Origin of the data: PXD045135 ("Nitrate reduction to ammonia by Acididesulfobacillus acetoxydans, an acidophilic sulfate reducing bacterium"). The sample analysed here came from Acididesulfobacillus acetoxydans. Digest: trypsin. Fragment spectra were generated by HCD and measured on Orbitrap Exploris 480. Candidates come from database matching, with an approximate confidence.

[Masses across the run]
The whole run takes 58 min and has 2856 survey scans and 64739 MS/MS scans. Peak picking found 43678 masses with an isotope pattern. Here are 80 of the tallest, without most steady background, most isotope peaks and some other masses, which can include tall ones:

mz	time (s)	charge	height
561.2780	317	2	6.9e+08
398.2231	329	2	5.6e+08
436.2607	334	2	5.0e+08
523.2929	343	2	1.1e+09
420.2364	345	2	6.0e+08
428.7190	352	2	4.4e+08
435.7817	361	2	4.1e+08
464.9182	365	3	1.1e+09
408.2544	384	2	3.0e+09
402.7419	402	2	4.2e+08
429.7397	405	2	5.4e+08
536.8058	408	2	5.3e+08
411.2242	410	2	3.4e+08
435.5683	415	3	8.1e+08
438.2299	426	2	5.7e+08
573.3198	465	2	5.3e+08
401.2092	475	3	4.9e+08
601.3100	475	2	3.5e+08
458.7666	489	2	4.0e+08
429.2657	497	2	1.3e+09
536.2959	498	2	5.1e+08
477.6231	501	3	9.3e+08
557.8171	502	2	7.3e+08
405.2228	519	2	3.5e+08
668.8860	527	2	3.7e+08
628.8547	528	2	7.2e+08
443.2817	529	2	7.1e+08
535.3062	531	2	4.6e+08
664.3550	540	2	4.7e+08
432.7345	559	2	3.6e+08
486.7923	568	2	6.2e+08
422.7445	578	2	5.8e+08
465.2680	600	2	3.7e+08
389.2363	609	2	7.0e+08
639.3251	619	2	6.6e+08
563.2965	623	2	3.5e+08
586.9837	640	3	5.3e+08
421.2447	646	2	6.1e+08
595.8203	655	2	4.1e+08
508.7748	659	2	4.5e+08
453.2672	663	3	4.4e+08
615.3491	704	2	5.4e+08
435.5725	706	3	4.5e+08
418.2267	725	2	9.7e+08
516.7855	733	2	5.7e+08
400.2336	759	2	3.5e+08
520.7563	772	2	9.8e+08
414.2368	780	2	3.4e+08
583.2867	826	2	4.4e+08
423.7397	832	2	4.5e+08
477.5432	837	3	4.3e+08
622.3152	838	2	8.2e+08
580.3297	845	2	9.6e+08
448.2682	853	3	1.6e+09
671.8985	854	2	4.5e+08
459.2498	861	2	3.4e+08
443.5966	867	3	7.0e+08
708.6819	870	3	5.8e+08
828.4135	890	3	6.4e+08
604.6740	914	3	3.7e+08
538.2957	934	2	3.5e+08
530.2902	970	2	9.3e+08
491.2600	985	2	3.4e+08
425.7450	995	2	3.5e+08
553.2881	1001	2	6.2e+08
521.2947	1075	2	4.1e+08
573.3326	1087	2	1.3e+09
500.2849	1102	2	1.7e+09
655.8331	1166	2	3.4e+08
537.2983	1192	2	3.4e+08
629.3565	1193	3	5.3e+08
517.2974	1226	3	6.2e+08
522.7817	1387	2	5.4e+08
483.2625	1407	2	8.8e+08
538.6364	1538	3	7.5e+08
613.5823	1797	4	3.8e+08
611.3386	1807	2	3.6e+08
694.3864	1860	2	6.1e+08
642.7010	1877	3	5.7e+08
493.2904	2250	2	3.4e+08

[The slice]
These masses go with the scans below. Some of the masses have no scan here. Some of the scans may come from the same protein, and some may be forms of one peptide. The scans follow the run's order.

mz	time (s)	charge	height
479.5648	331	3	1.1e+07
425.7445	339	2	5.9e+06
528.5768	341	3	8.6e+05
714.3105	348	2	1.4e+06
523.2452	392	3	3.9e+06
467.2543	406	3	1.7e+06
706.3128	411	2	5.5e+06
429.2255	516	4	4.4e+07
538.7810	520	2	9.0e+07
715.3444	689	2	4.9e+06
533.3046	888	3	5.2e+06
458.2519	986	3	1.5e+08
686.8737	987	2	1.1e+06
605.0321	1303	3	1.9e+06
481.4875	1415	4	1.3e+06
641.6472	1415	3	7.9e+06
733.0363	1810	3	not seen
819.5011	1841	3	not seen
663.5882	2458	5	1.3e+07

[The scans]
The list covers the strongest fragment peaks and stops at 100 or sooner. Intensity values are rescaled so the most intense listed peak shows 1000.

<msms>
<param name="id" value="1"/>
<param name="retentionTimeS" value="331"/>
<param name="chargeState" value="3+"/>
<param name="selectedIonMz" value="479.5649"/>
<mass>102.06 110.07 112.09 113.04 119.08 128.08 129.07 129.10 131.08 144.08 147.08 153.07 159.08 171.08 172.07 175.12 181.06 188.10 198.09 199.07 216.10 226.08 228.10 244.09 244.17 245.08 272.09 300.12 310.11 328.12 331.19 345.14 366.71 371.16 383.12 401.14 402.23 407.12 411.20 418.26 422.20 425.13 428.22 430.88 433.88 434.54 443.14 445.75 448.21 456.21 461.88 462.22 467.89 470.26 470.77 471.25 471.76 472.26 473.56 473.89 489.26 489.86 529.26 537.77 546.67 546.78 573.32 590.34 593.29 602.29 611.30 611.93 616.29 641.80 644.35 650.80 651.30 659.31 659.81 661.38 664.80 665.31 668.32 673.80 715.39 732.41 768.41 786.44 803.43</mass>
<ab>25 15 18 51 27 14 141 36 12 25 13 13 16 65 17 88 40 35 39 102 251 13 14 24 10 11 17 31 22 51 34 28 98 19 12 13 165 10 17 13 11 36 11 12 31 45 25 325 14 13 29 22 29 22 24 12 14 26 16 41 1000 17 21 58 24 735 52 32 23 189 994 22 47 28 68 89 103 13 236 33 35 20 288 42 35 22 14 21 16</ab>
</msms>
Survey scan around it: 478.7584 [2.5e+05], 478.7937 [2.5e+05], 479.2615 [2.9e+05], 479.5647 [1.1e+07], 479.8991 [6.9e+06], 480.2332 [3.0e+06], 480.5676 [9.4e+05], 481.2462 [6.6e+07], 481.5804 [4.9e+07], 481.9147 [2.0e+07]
Peak assignments: 175.12 [y_1 +R], 418.26 [y_3 +SR], 590.34 [y_5 +TA], 661.38 [y_6 +A], 331.19 [y_6 2+], 732.41 [y_7 +A], 366.71 [y_7 2+], 402.23 [y_8 2+ +A], 445.75 [y_9 2+ +S], 489.26 [y_10 2+ +S], 546.78 [y_11 2+ +D], 611.30 [y_12 2+ +E], 668.32 [y_13 2+ +N], 216.10 [b_2 +TN], 345.14 [b_3 +E], 472.26 [y_4-NH3], 573.32 [y_5-NH3], 644.35 [y_6-NH3], 715.39 [y_7-NH3], 537.77 [y_11-H2O 2+], 602.29 [y_12-H2O 2+], 659.31 [y_13-H2O 2+], 659.81 [y_13-NH3 2+], 198.09 [b_2-H2O], 199.07 [b_2-NH3], 328.12 [b_3-NH3], 443.14 [b_4-NH3], 188.10 [a_2], 473.56 [parent-H2O 3+], 473.89 [parent-NH3 3+], 131.08 [SA-CO internal], 159.08 [SA internal], 226.08 [NE-H2O internal], 244.09 [NE internal], 102.06 [Imm-E], 112.09 [Imm-R-NH3]
Matches:
- TNEDSSAAATASRR (99%)
Source protein: 2,3-bisphosphoglycerate-independent phosphoglycerate mutase (gpmI, A0A8S0X310)

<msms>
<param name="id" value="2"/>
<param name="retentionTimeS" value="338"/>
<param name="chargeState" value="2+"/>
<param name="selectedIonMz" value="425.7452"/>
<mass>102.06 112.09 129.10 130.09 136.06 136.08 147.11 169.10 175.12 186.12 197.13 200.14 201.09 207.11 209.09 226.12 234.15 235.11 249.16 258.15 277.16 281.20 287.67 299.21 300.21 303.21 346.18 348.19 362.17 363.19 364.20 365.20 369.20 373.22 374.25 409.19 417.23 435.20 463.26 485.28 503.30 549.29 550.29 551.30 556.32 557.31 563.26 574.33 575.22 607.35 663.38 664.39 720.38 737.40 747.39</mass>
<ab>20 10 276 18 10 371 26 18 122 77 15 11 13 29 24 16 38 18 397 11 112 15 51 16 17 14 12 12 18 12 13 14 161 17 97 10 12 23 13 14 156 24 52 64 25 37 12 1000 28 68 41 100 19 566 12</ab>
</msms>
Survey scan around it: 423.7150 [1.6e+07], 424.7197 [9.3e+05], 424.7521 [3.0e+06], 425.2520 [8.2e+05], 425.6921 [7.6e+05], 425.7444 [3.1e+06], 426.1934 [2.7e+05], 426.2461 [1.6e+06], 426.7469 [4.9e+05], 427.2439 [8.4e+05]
Peak assignments: 175.12 [y_1 +R], 303.21 [y_2 +K], 374.25 [y_3 +A], 503.30 [y_4 +E], 574.33 [y_5 +A], 287.67 [y_5 2+], 737.40 [y_6 +Y], 369.20 [y_6 2+], 277.16 [b_2 +IY], 348.19 [b_3 +A], 485.28 [y_4-H2O], 556.32 [y_5-H2O], 557.31 [y_5-NH3], 720.38 [y_6-NH3], 249.16 [a_2], 417.23 [parent-NH3 2+], 200.14 [AK internal], 201.09 [AE internal], 207.11 [YA-CO internal], 235.11 [YA internal], 102.06 [Imm-E], 112.09 [Imm-R-NH3], 136.08 [Imm-Y]
Matches:
- IYAEAKR (99%)
Source protein: 4Fe-4S ferredoxin, iron-sulphur binding, conserved site (DEACI_0673, A0A8S0WLJ0)

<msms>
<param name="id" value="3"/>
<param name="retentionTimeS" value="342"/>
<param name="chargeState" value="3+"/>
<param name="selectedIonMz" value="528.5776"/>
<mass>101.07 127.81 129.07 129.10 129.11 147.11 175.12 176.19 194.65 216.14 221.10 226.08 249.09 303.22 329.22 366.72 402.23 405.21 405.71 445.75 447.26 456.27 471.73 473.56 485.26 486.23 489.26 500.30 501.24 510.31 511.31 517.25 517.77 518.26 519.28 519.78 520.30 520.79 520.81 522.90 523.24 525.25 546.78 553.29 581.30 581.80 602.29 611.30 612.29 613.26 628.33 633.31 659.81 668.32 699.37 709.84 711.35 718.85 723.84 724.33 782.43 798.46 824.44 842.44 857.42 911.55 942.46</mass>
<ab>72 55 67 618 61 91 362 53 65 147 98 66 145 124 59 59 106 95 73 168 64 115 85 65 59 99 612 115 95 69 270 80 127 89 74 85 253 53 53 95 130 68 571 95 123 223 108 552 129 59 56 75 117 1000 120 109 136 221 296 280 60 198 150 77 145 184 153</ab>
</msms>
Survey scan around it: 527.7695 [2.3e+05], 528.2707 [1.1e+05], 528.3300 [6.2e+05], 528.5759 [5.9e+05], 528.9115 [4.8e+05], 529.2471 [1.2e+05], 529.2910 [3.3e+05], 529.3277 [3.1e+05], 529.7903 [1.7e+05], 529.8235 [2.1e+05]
Compared with scan 1, the neutral mass is about 147.04 Da heavier. Recurring here: scan 1's y_1, y_7 2+, y_8 2+, y_9 2+, y_10 2+, y_11 2+, y_12 2+ and y_13 2+.
Peak assignments: 175.12 [y_1 +R], 366.72 [y_7 2+], 402.23 [y_8 2+ +A], 445.75 [y_9 2+ +S], 489.26 [y_10 2+ +S], 546.78 [y_11 2+ +D], 611.30 [y_12 2+ +E], 668.32 [y_13 2+ +N], 718.85 [y_14 2+ +T], 249.09 [b_2 +M(+15.99)T], 602.29 [y_12-H2O 2+], 659.81 [y_13-NH3 2+], 709.84 [y_14-H2O 2+], 221.10 [a_2], 522.90 [parent-NH3 3+], 129.11 [Imm-R], 523.24 [parent-NH3 3+ iso1]
Matches:
- M(+15.99)TNEDSSAAATASRR (99%)
Source protein: 2,3-bisphosphoglycerate-independent phosphoglycerate mutase (gpmI, A0A8S0X310)

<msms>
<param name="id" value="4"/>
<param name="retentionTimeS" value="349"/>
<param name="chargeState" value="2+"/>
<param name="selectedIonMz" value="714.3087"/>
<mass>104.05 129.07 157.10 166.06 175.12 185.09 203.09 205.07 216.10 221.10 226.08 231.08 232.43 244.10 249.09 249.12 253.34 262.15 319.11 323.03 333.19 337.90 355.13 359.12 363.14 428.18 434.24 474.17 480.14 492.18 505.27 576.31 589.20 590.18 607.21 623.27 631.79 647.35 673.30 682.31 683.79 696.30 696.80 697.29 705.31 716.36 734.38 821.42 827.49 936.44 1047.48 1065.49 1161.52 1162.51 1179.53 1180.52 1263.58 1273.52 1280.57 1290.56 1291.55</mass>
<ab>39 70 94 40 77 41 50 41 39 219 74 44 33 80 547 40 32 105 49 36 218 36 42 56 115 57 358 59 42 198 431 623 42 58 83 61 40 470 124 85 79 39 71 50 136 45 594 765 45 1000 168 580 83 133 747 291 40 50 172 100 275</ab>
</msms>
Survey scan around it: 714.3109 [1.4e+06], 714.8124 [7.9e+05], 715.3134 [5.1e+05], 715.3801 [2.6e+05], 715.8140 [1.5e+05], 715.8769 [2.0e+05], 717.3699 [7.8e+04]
Peak assignments: 175.12 [y_1 +R], 262.15 [y_2 +S], 333.19 [y_3 +A], 434.24 [y_4 +T], 505.27 [y_5 +A], 576.31 [y_6 +A], 647.35 [y_7 +A], 734.38 [y_8 +S], 821.42 [y_9 +S], 936.44 [y_10 +D], 1065.49 [y_11 +E], 1179.53 [y_12 +N], 1280.57 [y_13 +T], 249.09 [b_2 +M(+15.99)T], 363.14 [b_3 +N], 492.18 [b_4 +E], 607.21 [b_5 +D], 1047.48 [y_11-H2O], 1161.52 [y_12-H2O], 1162.51 [y_12-NH3], 631.79 [y_13-H2O 2+], 185.09 [b_2-CH4SO], 231.08 [b_2-H2O], 428.18 [b_4-CH4SO], 474.17 [b_4-H2O], 589.20 [b_5-H2O], 590.18 [b_5-NH3], 221.10 [a_2], 705.31 [parent-H2O 2+], 216.10 [TN internal], 226.08 [NE-H2O internal], 244.10 [NE internal], 359.12 [NED internal], 104.05 [Imm-M]
Matches:
- M(+15.99)TNEDSSAAATASR (99%)
Source protein: 2,3-bisphosphoglycerate-independent phosphoglycerate mutase (gpmI, A0A8S0X310)

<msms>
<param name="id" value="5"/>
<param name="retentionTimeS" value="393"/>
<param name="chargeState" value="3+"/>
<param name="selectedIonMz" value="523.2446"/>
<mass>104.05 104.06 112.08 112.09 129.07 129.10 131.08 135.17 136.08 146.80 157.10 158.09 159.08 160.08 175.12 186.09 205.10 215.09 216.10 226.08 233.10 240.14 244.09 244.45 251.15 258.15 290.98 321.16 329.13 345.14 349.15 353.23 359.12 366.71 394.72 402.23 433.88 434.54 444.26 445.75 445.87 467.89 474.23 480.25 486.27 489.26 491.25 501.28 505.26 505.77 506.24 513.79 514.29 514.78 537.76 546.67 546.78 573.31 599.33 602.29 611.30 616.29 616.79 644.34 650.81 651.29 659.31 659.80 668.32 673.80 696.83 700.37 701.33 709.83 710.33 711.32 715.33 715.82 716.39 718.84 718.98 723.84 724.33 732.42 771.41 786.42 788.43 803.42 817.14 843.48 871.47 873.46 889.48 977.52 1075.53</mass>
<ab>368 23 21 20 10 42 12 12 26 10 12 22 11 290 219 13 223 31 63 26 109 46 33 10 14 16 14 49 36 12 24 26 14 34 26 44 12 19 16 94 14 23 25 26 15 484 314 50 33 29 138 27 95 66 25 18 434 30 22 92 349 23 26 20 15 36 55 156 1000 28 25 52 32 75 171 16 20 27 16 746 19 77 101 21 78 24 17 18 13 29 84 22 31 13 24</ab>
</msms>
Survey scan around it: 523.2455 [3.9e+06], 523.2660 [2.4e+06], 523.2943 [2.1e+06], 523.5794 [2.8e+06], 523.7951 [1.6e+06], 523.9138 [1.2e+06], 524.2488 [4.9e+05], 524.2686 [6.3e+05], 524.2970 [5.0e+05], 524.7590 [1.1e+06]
Compared with scan 3, this peptide measures about 16.00 Da lighter. The peaks in common include scan 3's y_7 2+, y_8 2+, y_9 2+, y_10 2+, y_11 2+, y_12 2+, y_13 2+ and y_14 2+. Shifted by that mass: scan 3's b_2 to 233.10.
Peak assignments: 175.12 [y_1 +R], 732.42 [y_7], 366.71 [y_7 2+], 402.23 [y_8 2+ +A], 445.75 [y_9 2+ +S], 977.52 [y_10 +S], 489.26 [y_10 2+], 546.78 [y_11 2+ +D], 611.30 [y_12 2+ +E], 668.32 [y_13 2+ +N], 718.84 [y_14 2+ +T], 233.10 [b_2 +MT], 158.09 [y_1-NH3], 573.31 [y_5-NH3], 873.46 [y_9-NH3], 480.25 [y_10-H2O 2+], 1075.53 [y_11-NH3], 602.29 [y_12-H2O 2+], 659.31 [y_13-H2O 2+], 659.80 [y_13-NH3 2+], 709.83 [y_14-H2O 2+], 710.33 [y_14-NH3 2+], 215.09 [b_2-H2O], 329.13 [b_3-H2O], 205.10 [a_2], 131.08 [SA-CO internal], 159.08 [SA internal], 216.10 [TN internal], 226.08 [NE-H2O internal], 244.09 [NE internal], 345.14 [TNE internal], 359.12 [NED internal], 104.05 [Imm-M], 112.09 [Imm-R-NH3]
Matches:
- MTNEDSSAAATASRR (99%)
Source protein: 2,3-bisphosphoglycerate-independent phosphoglycerate mutase (gpmI, A0A8S0X310)

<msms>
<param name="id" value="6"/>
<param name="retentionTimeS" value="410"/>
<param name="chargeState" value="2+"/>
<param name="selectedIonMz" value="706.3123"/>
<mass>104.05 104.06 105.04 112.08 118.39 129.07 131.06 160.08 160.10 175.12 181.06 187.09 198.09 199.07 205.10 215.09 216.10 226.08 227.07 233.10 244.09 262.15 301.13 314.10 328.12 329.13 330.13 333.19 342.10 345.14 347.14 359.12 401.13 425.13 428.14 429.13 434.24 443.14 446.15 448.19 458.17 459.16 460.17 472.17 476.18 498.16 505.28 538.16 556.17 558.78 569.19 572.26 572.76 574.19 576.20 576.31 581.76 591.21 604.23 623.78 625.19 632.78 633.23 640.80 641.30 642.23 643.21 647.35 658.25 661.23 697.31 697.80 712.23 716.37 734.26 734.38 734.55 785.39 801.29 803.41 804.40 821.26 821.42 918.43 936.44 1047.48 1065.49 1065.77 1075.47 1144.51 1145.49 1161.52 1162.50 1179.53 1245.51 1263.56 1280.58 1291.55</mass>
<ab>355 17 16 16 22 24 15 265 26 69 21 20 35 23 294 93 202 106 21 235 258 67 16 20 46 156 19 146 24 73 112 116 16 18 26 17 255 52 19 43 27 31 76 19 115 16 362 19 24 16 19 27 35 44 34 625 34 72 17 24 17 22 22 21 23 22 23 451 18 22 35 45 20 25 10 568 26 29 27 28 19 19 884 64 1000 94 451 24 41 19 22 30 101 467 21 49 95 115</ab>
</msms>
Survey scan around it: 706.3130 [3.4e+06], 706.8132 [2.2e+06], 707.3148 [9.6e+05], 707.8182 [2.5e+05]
Compared with scan 4, the neutral mass is about 15.99 Da lighter. The peaks in common include scan 4's y_6, y_7, y_8, y_9, y_10, y_11, y_12 and y_13. Shifted by that mass: scan 4's b_2 to 233.10, b_3 to 347.14, b_4 to 476.18, b_5 to 591.21.
Peak assignments: 175.12 [y_1 +R], 262.15 [y_2 +S], 333.19 [y_3 +A], 434.24 [y_4 +T], 505.28 [y_5 +A], 576.31 [y_6 +A], 647.35 [y_7 +A], 734.38 [y_8 +S], 821.42 [y_9 +S], 936.44 [y_10 +D], 1065.49 [y_11 +E], 1179.53 [y_12 +N], 1280.58 [y_13 +T], 640.80 [y_13 2+], 233.10 [b_2 +MT], 347.14 [b_3 +N], 476.18 [b_4 +E], 591.21 [b_5 +D], 716.37 [y_8-H2O], 803.41 [y_9-H2O], 918.43 [y_10-H2O], 1047.48 [y_11-H2O], 1161.52 [y_12-H2O], 1162.50 [y_12-NH3], 581.76 [y_12-NH3 2+], 1263.56 [y_13-NH3], 215.09 [b_2-H2O], 329.13 [b_3-H2O], 458.17 [b_4-H2O], 459.16 [b_4-NH3], 205.10 [a_2], 448.19 [a_4], 697.31 [parent-H2O 2+], 697.80 [parent-NH3 2+], 198.09 [TN-H2O internal], 216.10 [TN internal], 226.08 [NE-H2O internal], 244.09 [NE internal], 345.14 [TNE internal], 359.12 [NED internal], 446.15 [NEDS internal], 460.17 [TNED internal], 104.05 [Imm-M], 641.30 [y_13 2+ iso1]
Matches:
- MTNEDSSAAATASR (99%)
Source protein: 2,3-bisphosphoglycerate-independent phosphoglycerate mutase (gpmI, A0A8S0X310)

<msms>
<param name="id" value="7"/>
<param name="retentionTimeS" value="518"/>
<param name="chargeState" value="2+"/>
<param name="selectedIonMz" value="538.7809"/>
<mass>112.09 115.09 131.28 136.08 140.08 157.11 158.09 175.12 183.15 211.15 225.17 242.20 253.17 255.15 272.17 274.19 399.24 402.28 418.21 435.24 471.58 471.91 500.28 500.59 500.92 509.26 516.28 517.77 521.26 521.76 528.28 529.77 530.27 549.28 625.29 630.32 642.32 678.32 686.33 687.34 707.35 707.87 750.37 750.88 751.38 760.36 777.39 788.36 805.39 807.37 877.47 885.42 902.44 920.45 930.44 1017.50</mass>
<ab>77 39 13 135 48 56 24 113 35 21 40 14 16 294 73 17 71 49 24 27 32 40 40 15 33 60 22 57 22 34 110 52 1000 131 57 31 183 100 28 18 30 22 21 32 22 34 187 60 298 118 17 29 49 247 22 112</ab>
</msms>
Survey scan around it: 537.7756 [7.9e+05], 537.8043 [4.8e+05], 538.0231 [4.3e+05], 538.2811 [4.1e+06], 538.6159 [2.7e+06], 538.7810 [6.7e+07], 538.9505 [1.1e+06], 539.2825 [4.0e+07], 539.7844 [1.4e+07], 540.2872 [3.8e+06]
Peak assignments: 175.12 [y_1 +R], 272.17 [y_2 +P], 435.24 [y_3 +Y], 549.28 [y_4 +N], 678.32 [y_5 +E], 807.37 [y_6 +E], 920.45 [y_7 +L], 399.24 [b_3 +RLE], 528.28 [b_4 +E], 642.32 [b_5 +N], 805.39 [b_6 +Y], 902.44 [b_7 +P], 157.11 [y_1-H2O], 158.09 [y_1-NH3], 255.15 [y_2-NH3], 418.21 [y_3-NH3], 253.17 [b_2-NH3], 625.29 [b_5-NH3], 788.36 [b_6-NH3], 885.42 [b_7-NH3], 242.20 [a_2], 777.39 [a_6], 529.77 [parent-H2O 2+], 530.27 [parent-NH3 2+], 112.09 [Imm-R-NH3], 136.08 [Imm-Y]
Matches:
- RLEENYPR (99%)
Source protein: 2,3-bisphosphoglycerate-independent phosphoglycerate mutase (gpmI, A0A8S0X310)

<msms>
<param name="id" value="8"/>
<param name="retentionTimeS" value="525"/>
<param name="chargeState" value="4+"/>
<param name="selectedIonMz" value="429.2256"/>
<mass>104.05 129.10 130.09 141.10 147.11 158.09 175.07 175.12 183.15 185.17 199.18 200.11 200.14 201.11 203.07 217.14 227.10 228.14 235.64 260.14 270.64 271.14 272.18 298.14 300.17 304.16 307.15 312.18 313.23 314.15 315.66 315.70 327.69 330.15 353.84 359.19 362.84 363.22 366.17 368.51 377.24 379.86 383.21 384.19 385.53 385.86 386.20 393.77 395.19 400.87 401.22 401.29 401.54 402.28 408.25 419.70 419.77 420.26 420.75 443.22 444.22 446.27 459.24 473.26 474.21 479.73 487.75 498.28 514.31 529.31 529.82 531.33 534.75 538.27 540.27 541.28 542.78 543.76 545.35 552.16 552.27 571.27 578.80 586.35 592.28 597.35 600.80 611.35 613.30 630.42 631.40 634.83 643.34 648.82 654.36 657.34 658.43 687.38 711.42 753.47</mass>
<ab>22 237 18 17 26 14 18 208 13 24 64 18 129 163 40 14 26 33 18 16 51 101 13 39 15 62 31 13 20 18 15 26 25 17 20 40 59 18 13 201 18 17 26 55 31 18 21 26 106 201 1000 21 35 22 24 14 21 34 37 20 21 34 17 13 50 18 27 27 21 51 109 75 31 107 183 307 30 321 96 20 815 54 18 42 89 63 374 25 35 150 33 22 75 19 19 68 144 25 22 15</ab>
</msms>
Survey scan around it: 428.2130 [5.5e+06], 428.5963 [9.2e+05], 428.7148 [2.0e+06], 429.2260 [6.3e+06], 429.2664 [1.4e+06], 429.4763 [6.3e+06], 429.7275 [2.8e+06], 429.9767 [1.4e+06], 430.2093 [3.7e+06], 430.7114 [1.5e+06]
Peak assignments: 175.12 [y_1 +R], 304.16 [y_2 +E], 401.22 [y_3 +P], 201.11 [y_3 2+], 611.35 [y_5 +PL], 542.78 [y_9 2+], 315.66 [b_5 2+], 459.24 [b_7 2+ +MR], 487.75 [b_8 2+ +G], 552.27 [b_9 2+ +E], 368.51 [b_9 3+], 600.80 [b_10 2+ +P], 400.87 [b_10 3+], 657.34 [b_11 2+ +L], 158.09 [y_1-NH3], 383.21 [y_3-H2O], 384.19 [y_3-NH3], 613.30 [b_5-NH3], 307.15 [b_5-NH3 2+], 543.76 [b_9-NH3 2+], 592.28 [b_10-NH3 2+], 648.82 [b_11-NH3 2+], 227.10 [EP internal], 474.21 [MRGE internal], 104.05 [Imm-M]
Matches:
- KRETDMRGEPLPER (99%)
Source protein: 4Fe-4S ferredoxin, iron-sulphur binding, conserved site (DEACI_0673, A0A8S0WLJ0)

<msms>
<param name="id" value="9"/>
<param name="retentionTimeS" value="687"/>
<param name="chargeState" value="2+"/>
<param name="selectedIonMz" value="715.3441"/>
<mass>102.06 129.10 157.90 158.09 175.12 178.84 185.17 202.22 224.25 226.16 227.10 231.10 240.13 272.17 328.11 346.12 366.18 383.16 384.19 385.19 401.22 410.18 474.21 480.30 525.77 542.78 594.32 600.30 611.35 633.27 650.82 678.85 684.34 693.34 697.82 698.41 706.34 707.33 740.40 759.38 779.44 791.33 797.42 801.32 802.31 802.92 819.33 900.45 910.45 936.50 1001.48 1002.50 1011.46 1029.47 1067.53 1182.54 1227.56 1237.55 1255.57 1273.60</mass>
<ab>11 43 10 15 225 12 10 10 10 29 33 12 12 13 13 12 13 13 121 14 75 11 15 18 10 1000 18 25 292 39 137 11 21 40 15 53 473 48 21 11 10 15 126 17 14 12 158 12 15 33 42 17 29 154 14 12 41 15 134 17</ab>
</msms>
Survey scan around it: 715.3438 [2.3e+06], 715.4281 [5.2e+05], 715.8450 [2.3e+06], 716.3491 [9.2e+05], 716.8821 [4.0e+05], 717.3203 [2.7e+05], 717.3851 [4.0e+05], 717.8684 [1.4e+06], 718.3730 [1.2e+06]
Relative to scan 8, this peptide measures about 284.20 Da lighter. Recurring here: scan 8's y_1, y_3, y_5 and y_9 2+.
Peak assignments: 175.12 [y_1 +R], 401.22 [y_3 +PE], 611.35 [y_5 +PL], 740.40 [y_6 +E], 797.42 [y_7 +G], 542.78 [y_9 2+ +MR], 600.30 [y_10 2+ +D], 650.82 [y_11 2+ +T], 231.10 [b_2 +ET], 346.12 [b_3 +D], 633.27 [b_5 +MR], 819.33 [b_7 +GE], 1029.47 [b_9 +PL], 1255.57 [b_11 +PE], 158.09 [y_1-NH3], 384.19 [y_3-NH3], 594.32 [y_5-NH3], 936.50 [y_8-NH3], 1067.53 [y_9-NH3], 328.11 [b_3-H2O], 801.32 [b_7-H2O], 802.31 [b_7-NH3], 1011.46 [b_9-H2O], 1237.55 [b_11-H2O], 102.06 [a_1], 1001.48 [a_9], 706.34 [parent-H2O 2+], 227.10 [EP internal], 474.21 [MRGE internal]
Matches:
- ETDMRGEPLPER (99%)
Source protein: 4Fe-4S ferredoxin, iron-sulphur binding, conserved site (DEACI_0673, A0A8S0WLJ0)

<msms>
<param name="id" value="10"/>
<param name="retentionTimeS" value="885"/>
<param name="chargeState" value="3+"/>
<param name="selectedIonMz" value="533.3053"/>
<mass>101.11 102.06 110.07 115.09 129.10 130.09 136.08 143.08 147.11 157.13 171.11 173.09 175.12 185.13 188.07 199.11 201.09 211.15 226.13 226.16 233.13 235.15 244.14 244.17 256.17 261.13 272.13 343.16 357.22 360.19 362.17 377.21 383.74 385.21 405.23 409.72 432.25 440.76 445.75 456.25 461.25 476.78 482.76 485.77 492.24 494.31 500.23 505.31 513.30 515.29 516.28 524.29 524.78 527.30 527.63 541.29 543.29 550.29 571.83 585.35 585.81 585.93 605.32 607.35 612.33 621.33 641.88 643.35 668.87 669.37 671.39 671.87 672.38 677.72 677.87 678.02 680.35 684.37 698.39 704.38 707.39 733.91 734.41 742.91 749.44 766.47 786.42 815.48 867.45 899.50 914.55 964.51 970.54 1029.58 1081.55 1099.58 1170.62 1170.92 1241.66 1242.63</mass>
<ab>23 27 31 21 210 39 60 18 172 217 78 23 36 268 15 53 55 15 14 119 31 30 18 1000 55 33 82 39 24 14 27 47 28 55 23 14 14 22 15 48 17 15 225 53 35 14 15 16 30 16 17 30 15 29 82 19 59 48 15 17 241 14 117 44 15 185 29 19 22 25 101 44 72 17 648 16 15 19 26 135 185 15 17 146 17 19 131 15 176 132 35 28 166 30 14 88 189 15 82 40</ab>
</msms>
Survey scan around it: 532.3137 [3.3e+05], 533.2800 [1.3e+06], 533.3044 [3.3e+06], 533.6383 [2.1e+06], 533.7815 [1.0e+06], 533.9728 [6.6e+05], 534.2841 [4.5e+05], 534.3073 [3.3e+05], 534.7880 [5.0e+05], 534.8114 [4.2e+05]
Peak assignments: 147.11 [y_1 +K], 244.17 [y_2 +P], 914.55 [y_8], 1029.58 [y_9 +D], 515.29 [y_9 2+], 571.83 [y_10 2+ +L], 607.35 [y_11 2+ +A], 671.87 [y_12 2+ +E], 707.39 [y_13 2+ +A], 742.91 [y_14 2+ +A], 185.13 [b_2 +LA], 256.17 [b_3 +A], 385.21 [b_4 +E], 456.25 [b_5 +A], 684.37 [b_7 +LD], 899.50 [b_9 +KS], 677.87 [b_13 2+], 129.10 [y_1-H2O], 130.09 [y_1-NH3], 226.16 [y_2-H2O], 698.39 [y_13-H2O 2+], 733.91 [y_14-H2O 2+], 668.87 [b_13-H2O 2+], 157.13 [a_2], 357.22 [a_4], 527.30 [parent-H2O 3+], 527.63 [parent-NH3 3+], 115.09 [AA-CO internal], 143.08 [AA internal], 173.09 [AE-CO internal], 201.09 [AE internal], 272.13 [AAE internal], 343.16 [AAEA internal], 101.11 [Imm-K], 102.06 [Imm-E], 669.37 [b_13-H2O 2+ iso1], 672.38 [y_12 2+ iso1], 734.41 [y_14-H2O 2+ iso1]
Matches:
- LAAEALDKSLRADPK (99%)
Source protein: Tetratricopeptide repeat protein (DEACI_1935, A0A8S0WY42)
Probable co-eluting peptide: TPYVIDTEK [z=2] - 199.11 [b_2], 362.17 [b_3], 377.21 [y_3], 492.24 [y_4], 605.32 [y_5], 704.38 [y_6], 867.45 [y_7]

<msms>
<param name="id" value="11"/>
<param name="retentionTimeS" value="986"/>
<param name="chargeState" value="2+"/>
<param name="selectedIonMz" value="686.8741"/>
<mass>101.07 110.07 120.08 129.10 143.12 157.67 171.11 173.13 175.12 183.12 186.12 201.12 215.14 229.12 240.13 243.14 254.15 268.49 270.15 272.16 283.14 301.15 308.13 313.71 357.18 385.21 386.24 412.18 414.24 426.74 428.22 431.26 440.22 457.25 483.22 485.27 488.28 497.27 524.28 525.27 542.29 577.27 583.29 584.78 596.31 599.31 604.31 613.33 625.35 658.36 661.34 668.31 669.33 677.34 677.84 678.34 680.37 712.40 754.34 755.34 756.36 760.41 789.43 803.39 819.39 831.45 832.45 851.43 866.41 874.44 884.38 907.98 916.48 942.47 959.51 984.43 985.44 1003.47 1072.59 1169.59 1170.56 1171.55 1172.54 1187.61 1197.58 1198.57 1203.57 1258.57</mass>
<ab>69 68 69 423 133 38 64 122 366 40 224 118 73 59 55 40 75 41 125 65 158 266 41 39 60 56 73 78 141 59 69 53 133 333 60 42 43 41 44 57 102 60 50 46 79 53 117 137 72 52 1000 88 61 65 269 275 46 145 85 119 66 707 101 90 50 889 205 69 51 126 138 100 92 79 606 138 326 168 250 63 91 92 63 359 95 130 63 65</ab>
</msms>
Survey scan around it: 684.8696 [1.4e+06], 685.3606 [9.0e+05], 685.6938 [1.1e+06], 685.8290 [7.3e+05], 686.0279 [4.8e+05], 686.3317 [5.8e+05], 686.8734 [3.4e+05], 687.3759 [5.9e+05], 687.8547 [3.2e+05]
Peak assignments: 175.12 [y_1 +R], 457.25 [y_4 +PNA], 604.31 [y_5 +F], 661.34 [y_6 +G], 760.41 [y_7 +V], 831.45 [y_8 +A], 959.51 [y_9 +Q], 1072.59 [y_10 +L], 1187.61 [y_11 +D], 658.36 [y_12 2+ +K], 186.12 [b_2 +GK], 301.15 [b_3 +D], 414.24 [b_4 +L], 542.29 [b_5 +Q], 613.33 [b_6 +A], 712.40 [b_7 +V], 385.21 [b_8 2+ +G], 916.48 [b_9 +F], 440.22 [y_4-NH3], 942.47 [y_9-NH3], 1169.59 [y_11-H2O], 283.14 [b_3-H2O], 524.28 [b_5-H2O], 525.27 [b_5-NH3], 596.31 [b_6-NH3], 386.24 [a_4], 143.12 [AV-CO internal], 171.11 [AV internal], 201.12 [DL-CO internal], 229.12 [DL internal], 357.18 [DLQ internal], 485.27 [KDLQ internal], 101.07 [Imm-Q], 120.08 [Imm-F]
Matches:
- GKDLQAVGFPNAR (99%)
Source protein: 4Fe-4S ferredoxin, iron-sulphur binding, conserved site (DEACI_0673, A0A8S0WLJ0)

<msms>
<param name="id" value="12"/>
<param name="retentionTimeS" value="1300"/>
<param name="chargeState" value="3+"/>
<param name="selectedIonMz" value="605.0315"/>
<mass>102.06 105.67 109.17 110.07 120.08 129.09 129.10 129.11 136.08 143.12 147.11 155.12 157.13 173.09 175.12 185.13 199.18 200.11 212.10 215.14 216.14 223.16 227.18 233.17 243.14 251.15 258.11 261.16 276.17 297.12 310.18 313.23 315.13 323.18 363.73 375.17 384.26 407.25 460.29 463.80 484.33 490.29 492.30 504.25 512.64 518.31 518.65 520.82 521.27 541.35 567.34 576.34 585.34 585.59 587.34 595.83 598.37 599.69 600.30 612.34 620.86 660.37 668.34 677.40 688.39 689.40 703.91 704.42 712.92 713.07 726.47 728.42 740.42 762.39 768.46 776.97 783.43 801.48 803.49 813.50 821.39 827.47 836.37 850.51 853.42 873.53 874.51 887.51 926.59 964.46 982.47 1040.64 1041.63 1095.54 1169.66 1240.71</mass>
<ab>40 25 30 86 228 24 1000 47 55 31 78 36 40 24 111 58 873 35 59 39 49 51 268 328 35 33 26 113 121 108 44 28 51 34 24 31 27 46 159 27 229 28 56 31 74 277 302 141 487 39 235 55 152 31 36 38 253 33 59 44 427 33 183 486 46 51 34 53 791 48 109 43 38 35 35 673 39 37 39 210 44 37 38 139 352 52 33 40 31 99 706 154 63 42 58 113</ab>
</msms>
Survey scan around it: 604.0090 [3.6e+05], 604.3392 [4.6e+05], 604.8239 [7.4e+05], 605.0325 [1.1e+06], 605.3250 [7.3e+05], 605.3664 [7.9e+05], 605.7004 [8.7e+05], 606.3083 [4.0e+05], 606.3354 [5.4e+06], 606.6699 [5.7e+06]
Peak assignments: 175.12 [y_1 +R], 484.33 [y_4 +PVL], 598.37 [y_5 +N], 726.47 [y_6 +K], 363.73 [y_6 2+], 813.50 [y_7 +S], 407.25 [y_7 2+], 926.59 [y_8 +L], 463.80 [y_8 2+], 492.30 [y_9 2+ +G], 1040.64 [y_10 +G], 520.82 [y_10 2+], 1169.66 [y_11 +E], 585.34 [y_11 2+], 1240.71 [y_12 +A], 620.86 [y_12 2+], 677.40 [y_13 2+ +I], 712.92 [y_14 2+ +A], 776.97 [y_15 2+ +K], 518.31 [y_15 3+], 850.51 [y_16 2+ +F], 567.34 [y_16 3+], 261.16 [b_2 +IF], 460.29 [b_4 +KA], 887.51 [b_9], 576.34 [y_11-H2O 2+], 612.34 [y_12-NH3 2+], 703.91 [y_14-H2O 2+], 704.42 [y_14-NH3 2+], 768.46 [y_15-NH3 2+], 233.17 [a_2], 157.13 [AI-CO internal], 185.13 [AI internal], 212.10 [NP internal], 216.14 [SK internal], 258.11 [AEG internal], 276.17 [FK internal], 315.13 [AEGG internal], 102.06 [Imm-E], 120.08 [Imm-F], 129.11 [Imm-R], 518.65 [y_15 3+ iso1]
Matches:
- IFKAIAEGGLSKNPVLR (99%)
Source protein: 2,3-bisphosphoglycerate-independent phosphoglycerate mutase (gpmI, A0A8S0X310)
Probable co-eluting peptide: LIEGQFPNYK [z=2] - 147.11 [y_1], 227.18 [b_2], 310.18 [y_2], 521.27 [y_4], 668.34 [y_5], 853.42 [y_7], 982.47 [y_8]

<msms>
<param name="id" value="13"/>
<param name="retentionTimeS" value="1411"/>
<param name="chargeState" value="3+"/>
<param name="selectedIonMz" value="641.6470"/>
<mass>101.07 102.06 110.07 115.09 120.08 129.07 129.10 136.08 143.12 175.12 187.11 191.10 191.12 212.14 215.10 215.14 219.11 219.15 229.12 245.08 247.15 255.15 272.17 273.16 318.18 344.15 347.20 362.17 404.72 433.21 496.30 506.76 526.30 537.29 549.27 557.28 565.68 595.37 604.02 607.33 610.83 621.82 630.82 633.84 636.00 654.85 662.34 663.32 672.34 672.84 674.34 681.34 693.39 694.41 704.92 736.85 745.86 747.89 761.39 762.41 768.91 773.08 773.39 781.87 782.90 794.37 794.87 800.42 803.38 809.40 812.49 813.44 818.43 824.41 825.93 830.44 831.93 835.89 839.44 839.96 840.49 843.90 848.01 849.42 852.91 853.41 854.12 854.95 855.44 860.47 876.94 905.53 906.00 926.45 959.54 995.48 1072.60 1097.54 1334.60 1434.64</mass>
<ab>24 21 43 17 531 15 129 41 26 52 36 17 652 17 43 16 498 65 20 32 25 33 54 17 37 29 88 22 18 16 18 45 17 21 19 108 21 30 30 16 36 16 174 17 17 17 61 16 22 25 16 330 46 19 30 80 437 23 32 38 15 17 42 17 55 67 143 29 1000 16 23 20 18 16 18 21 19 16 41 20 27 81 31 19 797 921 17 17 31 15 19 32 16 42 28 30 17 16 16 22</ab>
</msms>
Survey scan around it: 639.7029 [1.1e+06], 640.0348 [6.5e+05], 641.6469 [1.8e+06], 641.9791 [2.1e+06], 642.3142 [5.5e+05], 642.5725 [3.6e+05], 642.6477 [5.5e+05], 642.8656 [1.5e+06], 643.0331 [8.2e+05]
Peak assignments: 175.12 [y_1 +R], 272.17 [y_2 +P], 537.29 [y_5 +GAH], 693.39 [y_6 +R], 347.20 [y_6 2+], 404.72 [y_7 2+ +D], 506.76 [y_9 2+ +GF], 557.28 [y_10 2+ +T], 630.82 [y_11 2+ +F], 681.34 [y_12 2+ +T], 745.86 [y_13 2+ +E], 803.38 [y_14 2+ +D], 852.91 [y_15 2+ +V], 926.45 [y_16 2+ +F], 219.11 [b_2 +AF], 318.18 [b_3 +V], 433.21 [b_4 +D], 255.15 [y_2-NH3], 995.48 [y_9-NH3], 621.82 [y_11-H2O 2+], 672.34 [y_12-H2O 2+], 736.85 [y_13-H2O 2+], 794.37 [y_14-H2O 2+], 794.87 [y_14-NH3 2+], 843.90 [y_15-H2O 2+], 191.12 [a_2], 101.07 [GA-CO internal], 129.07 [GA internal], 187.11 [VD-CO internal], 215.10 [VD internal], 219.15 [FV-CO internal], 245.08 [DE internal], 247.15 [FV internal], 344.15 [VDE internal], 362.17 [FVD internal], 102.06 [Imm-E], 110.07 [Imm-H], 120.08 [Imm-F], 853.41 [y_15 2+ iso1]
Matches:
- AFVDETFTGFDRGAHPR (99%)
Source protein: 2,3-bisphosphoglycerate-independent phosphoglycerate mutase (gpmI, A0A8S0X310)

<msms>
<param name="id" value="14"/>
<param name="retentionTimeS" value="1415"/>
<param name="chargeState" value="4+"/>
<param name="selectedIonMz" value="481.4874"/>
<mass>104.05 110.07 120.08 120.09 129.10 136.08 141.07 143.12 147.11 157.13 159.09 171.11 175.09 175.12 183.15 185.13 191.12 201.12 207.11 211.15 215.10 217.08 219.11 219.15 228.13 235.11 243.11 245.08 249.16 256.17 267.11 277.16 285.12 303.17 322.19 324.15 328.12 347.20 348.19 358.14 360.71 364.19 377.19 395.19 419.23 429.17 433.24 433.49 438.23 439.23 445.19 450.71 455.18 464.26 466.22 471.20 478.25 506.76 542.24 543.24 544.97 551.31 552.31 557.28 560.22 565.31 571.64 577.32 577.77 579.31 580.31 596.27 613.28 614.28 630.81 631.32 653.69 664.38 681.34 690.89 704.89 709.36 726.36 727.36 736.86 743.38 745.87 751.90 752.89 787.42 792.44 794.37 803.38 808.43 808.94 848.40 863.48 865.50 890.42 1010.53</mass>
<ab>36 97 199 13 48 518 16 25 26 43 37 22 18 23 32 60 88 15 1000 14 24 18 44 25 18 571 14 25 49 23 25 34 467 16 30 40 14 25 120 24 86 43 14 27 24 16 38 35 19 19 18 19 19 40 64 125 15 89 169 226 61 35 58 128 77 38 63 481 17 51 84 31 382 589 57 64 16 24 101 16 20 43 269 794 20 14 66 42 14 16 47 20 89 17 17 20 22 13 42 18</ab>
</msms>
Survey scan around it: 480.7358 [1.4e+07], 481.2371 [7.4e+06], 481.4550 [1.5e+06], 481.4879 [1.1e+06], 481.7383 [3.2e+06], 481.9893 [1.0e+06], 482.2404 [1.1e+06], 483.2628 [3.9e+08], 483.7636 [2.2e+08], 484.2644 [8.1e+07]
The same neutral mass as scan 13, at another charge and at about the same time. Shared peaks include scan 13's y_1, y_6 2+, y_9 2+, y_10 2+, y_11 2+, y_12 2+, y_13 2+ and y_14 2+.
Peak assignments: 175.12 [y_1 +R], 347.20 [y_6 2+], 808.43 [y_7 +D], 478.25 [y_8 2+ +F], 506.76 [y_9 2+ +G], 557.28 [y_10 2+ +T], 630.81 [y_11 2+ +F], 681.34 [y_12 2+ +T], 745.87 [y_13 2+ +E], 803.38 [y_14 2+ +D], 219.11 [b_2 +AF], 736.86 [y_13-H2O 2+], 794.37 [y_14-H2O 2+], 191.12 [a_2], 110.07 [Imm-H], 120.08 [Imm-F], 631.32 [y_11 2+ iso1]
Matches:
- AFVDETFTGFDRGAHPR (90%)
Source protein: 2,3-bisphosphoglycerate-independent phosphoglycerate mutase (gpmI, A0A8S0X310)
Probable co-eluting peptide: AYLAAWHE [z=2] - 235.11 [b_2], 285.12 [y_2], 348.19 [b_3], 419.23 [b_4], 471.20 [y_3], 542.24 [y_4], 613.28 [y_5], 726.36 [y_6]

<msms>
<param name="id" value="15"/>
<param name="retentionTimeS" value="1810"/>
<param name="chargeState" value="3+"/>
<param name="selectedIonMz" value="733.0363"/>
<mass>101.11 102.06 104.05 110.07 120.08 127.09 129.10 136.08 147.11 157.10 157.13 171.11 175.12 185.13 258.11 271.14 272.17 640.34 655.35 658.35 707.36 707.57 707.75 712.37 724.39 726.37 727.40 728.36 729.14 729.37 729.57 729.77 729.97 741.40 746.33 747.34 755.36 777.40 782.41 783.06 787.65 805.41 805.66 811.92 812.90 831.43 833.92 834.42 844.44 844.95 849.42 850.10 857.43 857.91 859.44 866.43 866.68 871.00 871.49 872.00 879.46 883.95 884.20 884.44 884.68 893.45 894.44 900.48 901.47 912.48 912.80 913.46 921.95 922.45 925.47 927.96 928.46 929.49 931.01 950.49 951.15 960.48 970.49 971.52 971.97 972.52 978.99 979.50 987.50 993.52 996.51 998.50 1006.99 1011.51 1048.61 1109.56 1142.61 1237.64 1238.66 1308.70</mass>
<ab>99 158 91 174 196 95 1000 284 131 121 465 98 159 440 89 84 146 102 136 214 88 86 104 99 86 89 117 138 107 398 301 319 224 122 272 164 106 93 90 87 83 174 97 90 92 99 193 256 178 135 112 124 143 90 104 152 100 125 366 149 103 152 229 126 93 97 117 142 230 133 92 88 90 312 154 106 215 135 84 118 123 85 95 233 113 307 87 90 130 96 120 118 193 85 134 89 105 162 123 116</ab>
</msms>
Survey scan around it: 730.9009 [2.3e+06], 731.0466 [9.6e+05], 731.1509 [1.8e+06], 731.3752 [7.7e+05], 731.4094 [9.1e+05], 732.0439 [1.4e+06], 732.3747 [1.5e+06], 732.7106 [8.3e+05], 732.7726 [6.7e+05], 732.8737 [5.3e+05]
Peak assignments: 147.11 [y_1 +K], 640.34 [y_5], 755.36 [y_6 +D], 925.47 [y_8 +AV], 996.51 [y_9 +A], 1237.64 [y_12 +GAL], 1308.70 [y_13 +A], 805.41 [y_16 2+ +ETA], 833.92 [y_17 2+ +G], 927.96 [y_19 2+ +GM], 1006.99 [y_21 2+ +AS], 185.13 [b_2 +AL], 129.10 [y_1-H2O], 834.42 [b_19-H2O 2+], 157.13 [a_2], 101.11 [Imm-K], 102.06 [Imm-E], 104.05 [Imm-M], 136.08 [Imm-Y], 928.46 [y_19 2+ iso1]
Matches:
- ALASGMGETAAGALAAVDKSYDK (99%)
Source protein: 2,3-bisphosphoglycerate-independent phosphoglycerate mutase (gpmI, A0A8S0X310)

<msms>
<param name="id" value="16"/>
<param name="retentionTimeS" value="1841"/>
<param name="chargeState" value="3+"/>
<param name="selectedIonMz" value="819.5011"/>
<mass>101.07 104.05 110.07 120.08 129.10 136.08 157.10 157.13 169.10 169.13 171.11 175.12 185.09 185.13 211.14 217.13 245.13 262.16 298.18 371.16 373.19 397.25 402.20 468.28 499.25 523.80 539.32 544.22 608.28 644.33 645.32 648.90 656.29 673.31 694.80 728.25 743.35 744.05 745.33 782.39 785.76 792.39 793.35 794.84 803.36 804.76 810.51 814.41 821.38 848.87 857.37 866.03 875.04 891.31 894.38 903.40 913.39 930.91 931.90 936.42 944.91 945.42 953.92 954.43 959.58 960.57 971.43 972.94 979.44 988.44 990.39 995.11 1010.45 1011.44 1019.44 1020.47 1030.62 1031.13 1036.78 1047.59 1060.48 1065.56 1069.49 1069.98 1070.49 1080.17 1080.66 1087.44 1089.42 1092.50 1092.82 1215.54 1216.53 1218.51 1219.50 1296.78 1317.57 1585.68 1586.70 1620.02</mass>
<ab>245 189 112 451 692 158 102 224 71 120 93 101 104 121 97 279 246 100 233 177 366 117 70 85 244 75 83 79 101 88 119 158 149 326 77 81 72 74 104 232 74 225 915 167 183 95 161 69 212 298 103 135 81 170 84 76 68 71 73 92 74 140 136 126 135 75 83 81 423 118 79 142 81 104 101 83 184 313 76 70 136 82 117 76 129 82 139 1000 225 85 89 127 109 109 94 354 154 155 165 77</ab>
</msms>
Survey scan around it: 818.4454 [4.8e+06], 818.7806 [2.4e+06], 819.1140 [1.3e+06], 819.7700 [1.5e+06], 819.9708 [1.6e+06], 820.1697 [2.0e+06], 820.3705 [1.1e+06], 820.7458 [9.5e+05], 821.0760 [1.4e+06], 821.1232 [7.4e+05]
Peak assignments: 175.12 [y_1 +R], 1296.78 [y_11], 648.90 [y_11 2+], 1620.02 [y_14 +PLI], 810.51 [y_14 2+], 959.58 [y_17 2+ +GIQ], 995.11 [y_18 2+ +A], 1030.62 [y_19 2+ +A], 1080.17 [y_20 2+ +V], 185.09 [b_2 +SP], 298.18 [b_3 +I], 397.25 [b_4 +V], 468.28 [b_5 +A], 539.32 [b_6 +A], 866.03 [y_15-NH3 2+], 157.10 [a_2], 101.07 [Imm-Q], 1031.13 [y_19 2+ iso1]
Matches:
- SPIVAAGIQPLIPSWKKPITIAR (90%)
Source protein: Isocitrate dehydrogenase [NADP] (DEACI_0879, A0A8S0XVD0)

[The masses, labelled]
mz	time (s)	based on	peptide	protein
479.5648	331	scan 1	TNEDSSAAATASRR	gpmI
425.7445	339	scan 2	IYAEAKR	4Fe-4S ferredoxin, iron-sulphur binding, conserved site (A0A8S0WLJ0)
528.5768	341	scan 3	M(+15.99)TNEDSSAAATASRR	gpmI
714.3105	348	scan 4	M(+15.99)TNEDSSAAATASR	gpmI
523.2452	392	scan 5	MTNEDSSAAATASRR	gpmI
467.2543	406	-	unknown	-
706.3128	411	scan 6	MTNEDSSAAATASR	gpmI
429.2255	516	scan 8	KRETDMRGEPLPER	4Fe-4S ferredoxin, iron-sulphur binding, conserved site (A0A8S0WLJ0)
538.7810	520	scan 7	RLEENYPR	gpmI
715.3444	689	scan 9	ETDMRGEPLPER	4Fe-4S ferredoxin, iron-sulphur binding, conserved site (A0A8S0WLJ0)
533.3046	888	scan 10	LAAEALDKSLRADPK	Tetratricopeptide repeat protein (A0A8S0WY42)
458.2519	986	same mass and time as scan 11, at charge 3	GKDLQAVGFPNAR	4Fe-4S ferredoxin, iron-sulphur binding, conserved site (A0A8S0WLJ0)
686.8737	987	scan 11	GKDLQAVGFPNAR	4Fe-4S ferredoxin, iron-sulphur binding, conserved site (A0A8S0WLJ0)
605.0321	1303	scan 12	IFKAIAEGGLSKNPVLR	gpmI
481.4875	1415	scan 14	AFVDETFTGFDRGAHPR	gpmI
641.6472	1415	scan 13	AFVDETFTGFDRGAHPR	gpmI
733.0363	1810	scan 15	ALASGMGETAAGALAAVDKSYDK	gpmI
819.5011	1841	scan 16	SPIVAAGIQPLIPSWKKPITIAR	Isocitrate dehydrogenase [NADP] (A0A8S0XVD0)
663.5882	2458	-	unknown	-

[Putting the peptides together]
- Scans 1, 3, 4, 5, 6, 7, 12, 13, 14 and 15: 7 peptides of 2,3-bisphosphoglycerate-independent phosphoglycerate mutase (gpmI, A0A8S0X310). These scans cover residues 1-15, 48-55, 95-111, 217-239 and 284-300 of its 525 residues.
- Scans 2, 8, 9 and 11: 4 peptides of 4Fe-4S ferredoxin, iron-sulphur binding, conserved site (DEACI_0673, A0A8S0WLJ0). These scans cover residues 40-52, 309-315 and 519-532 of its 536 residues.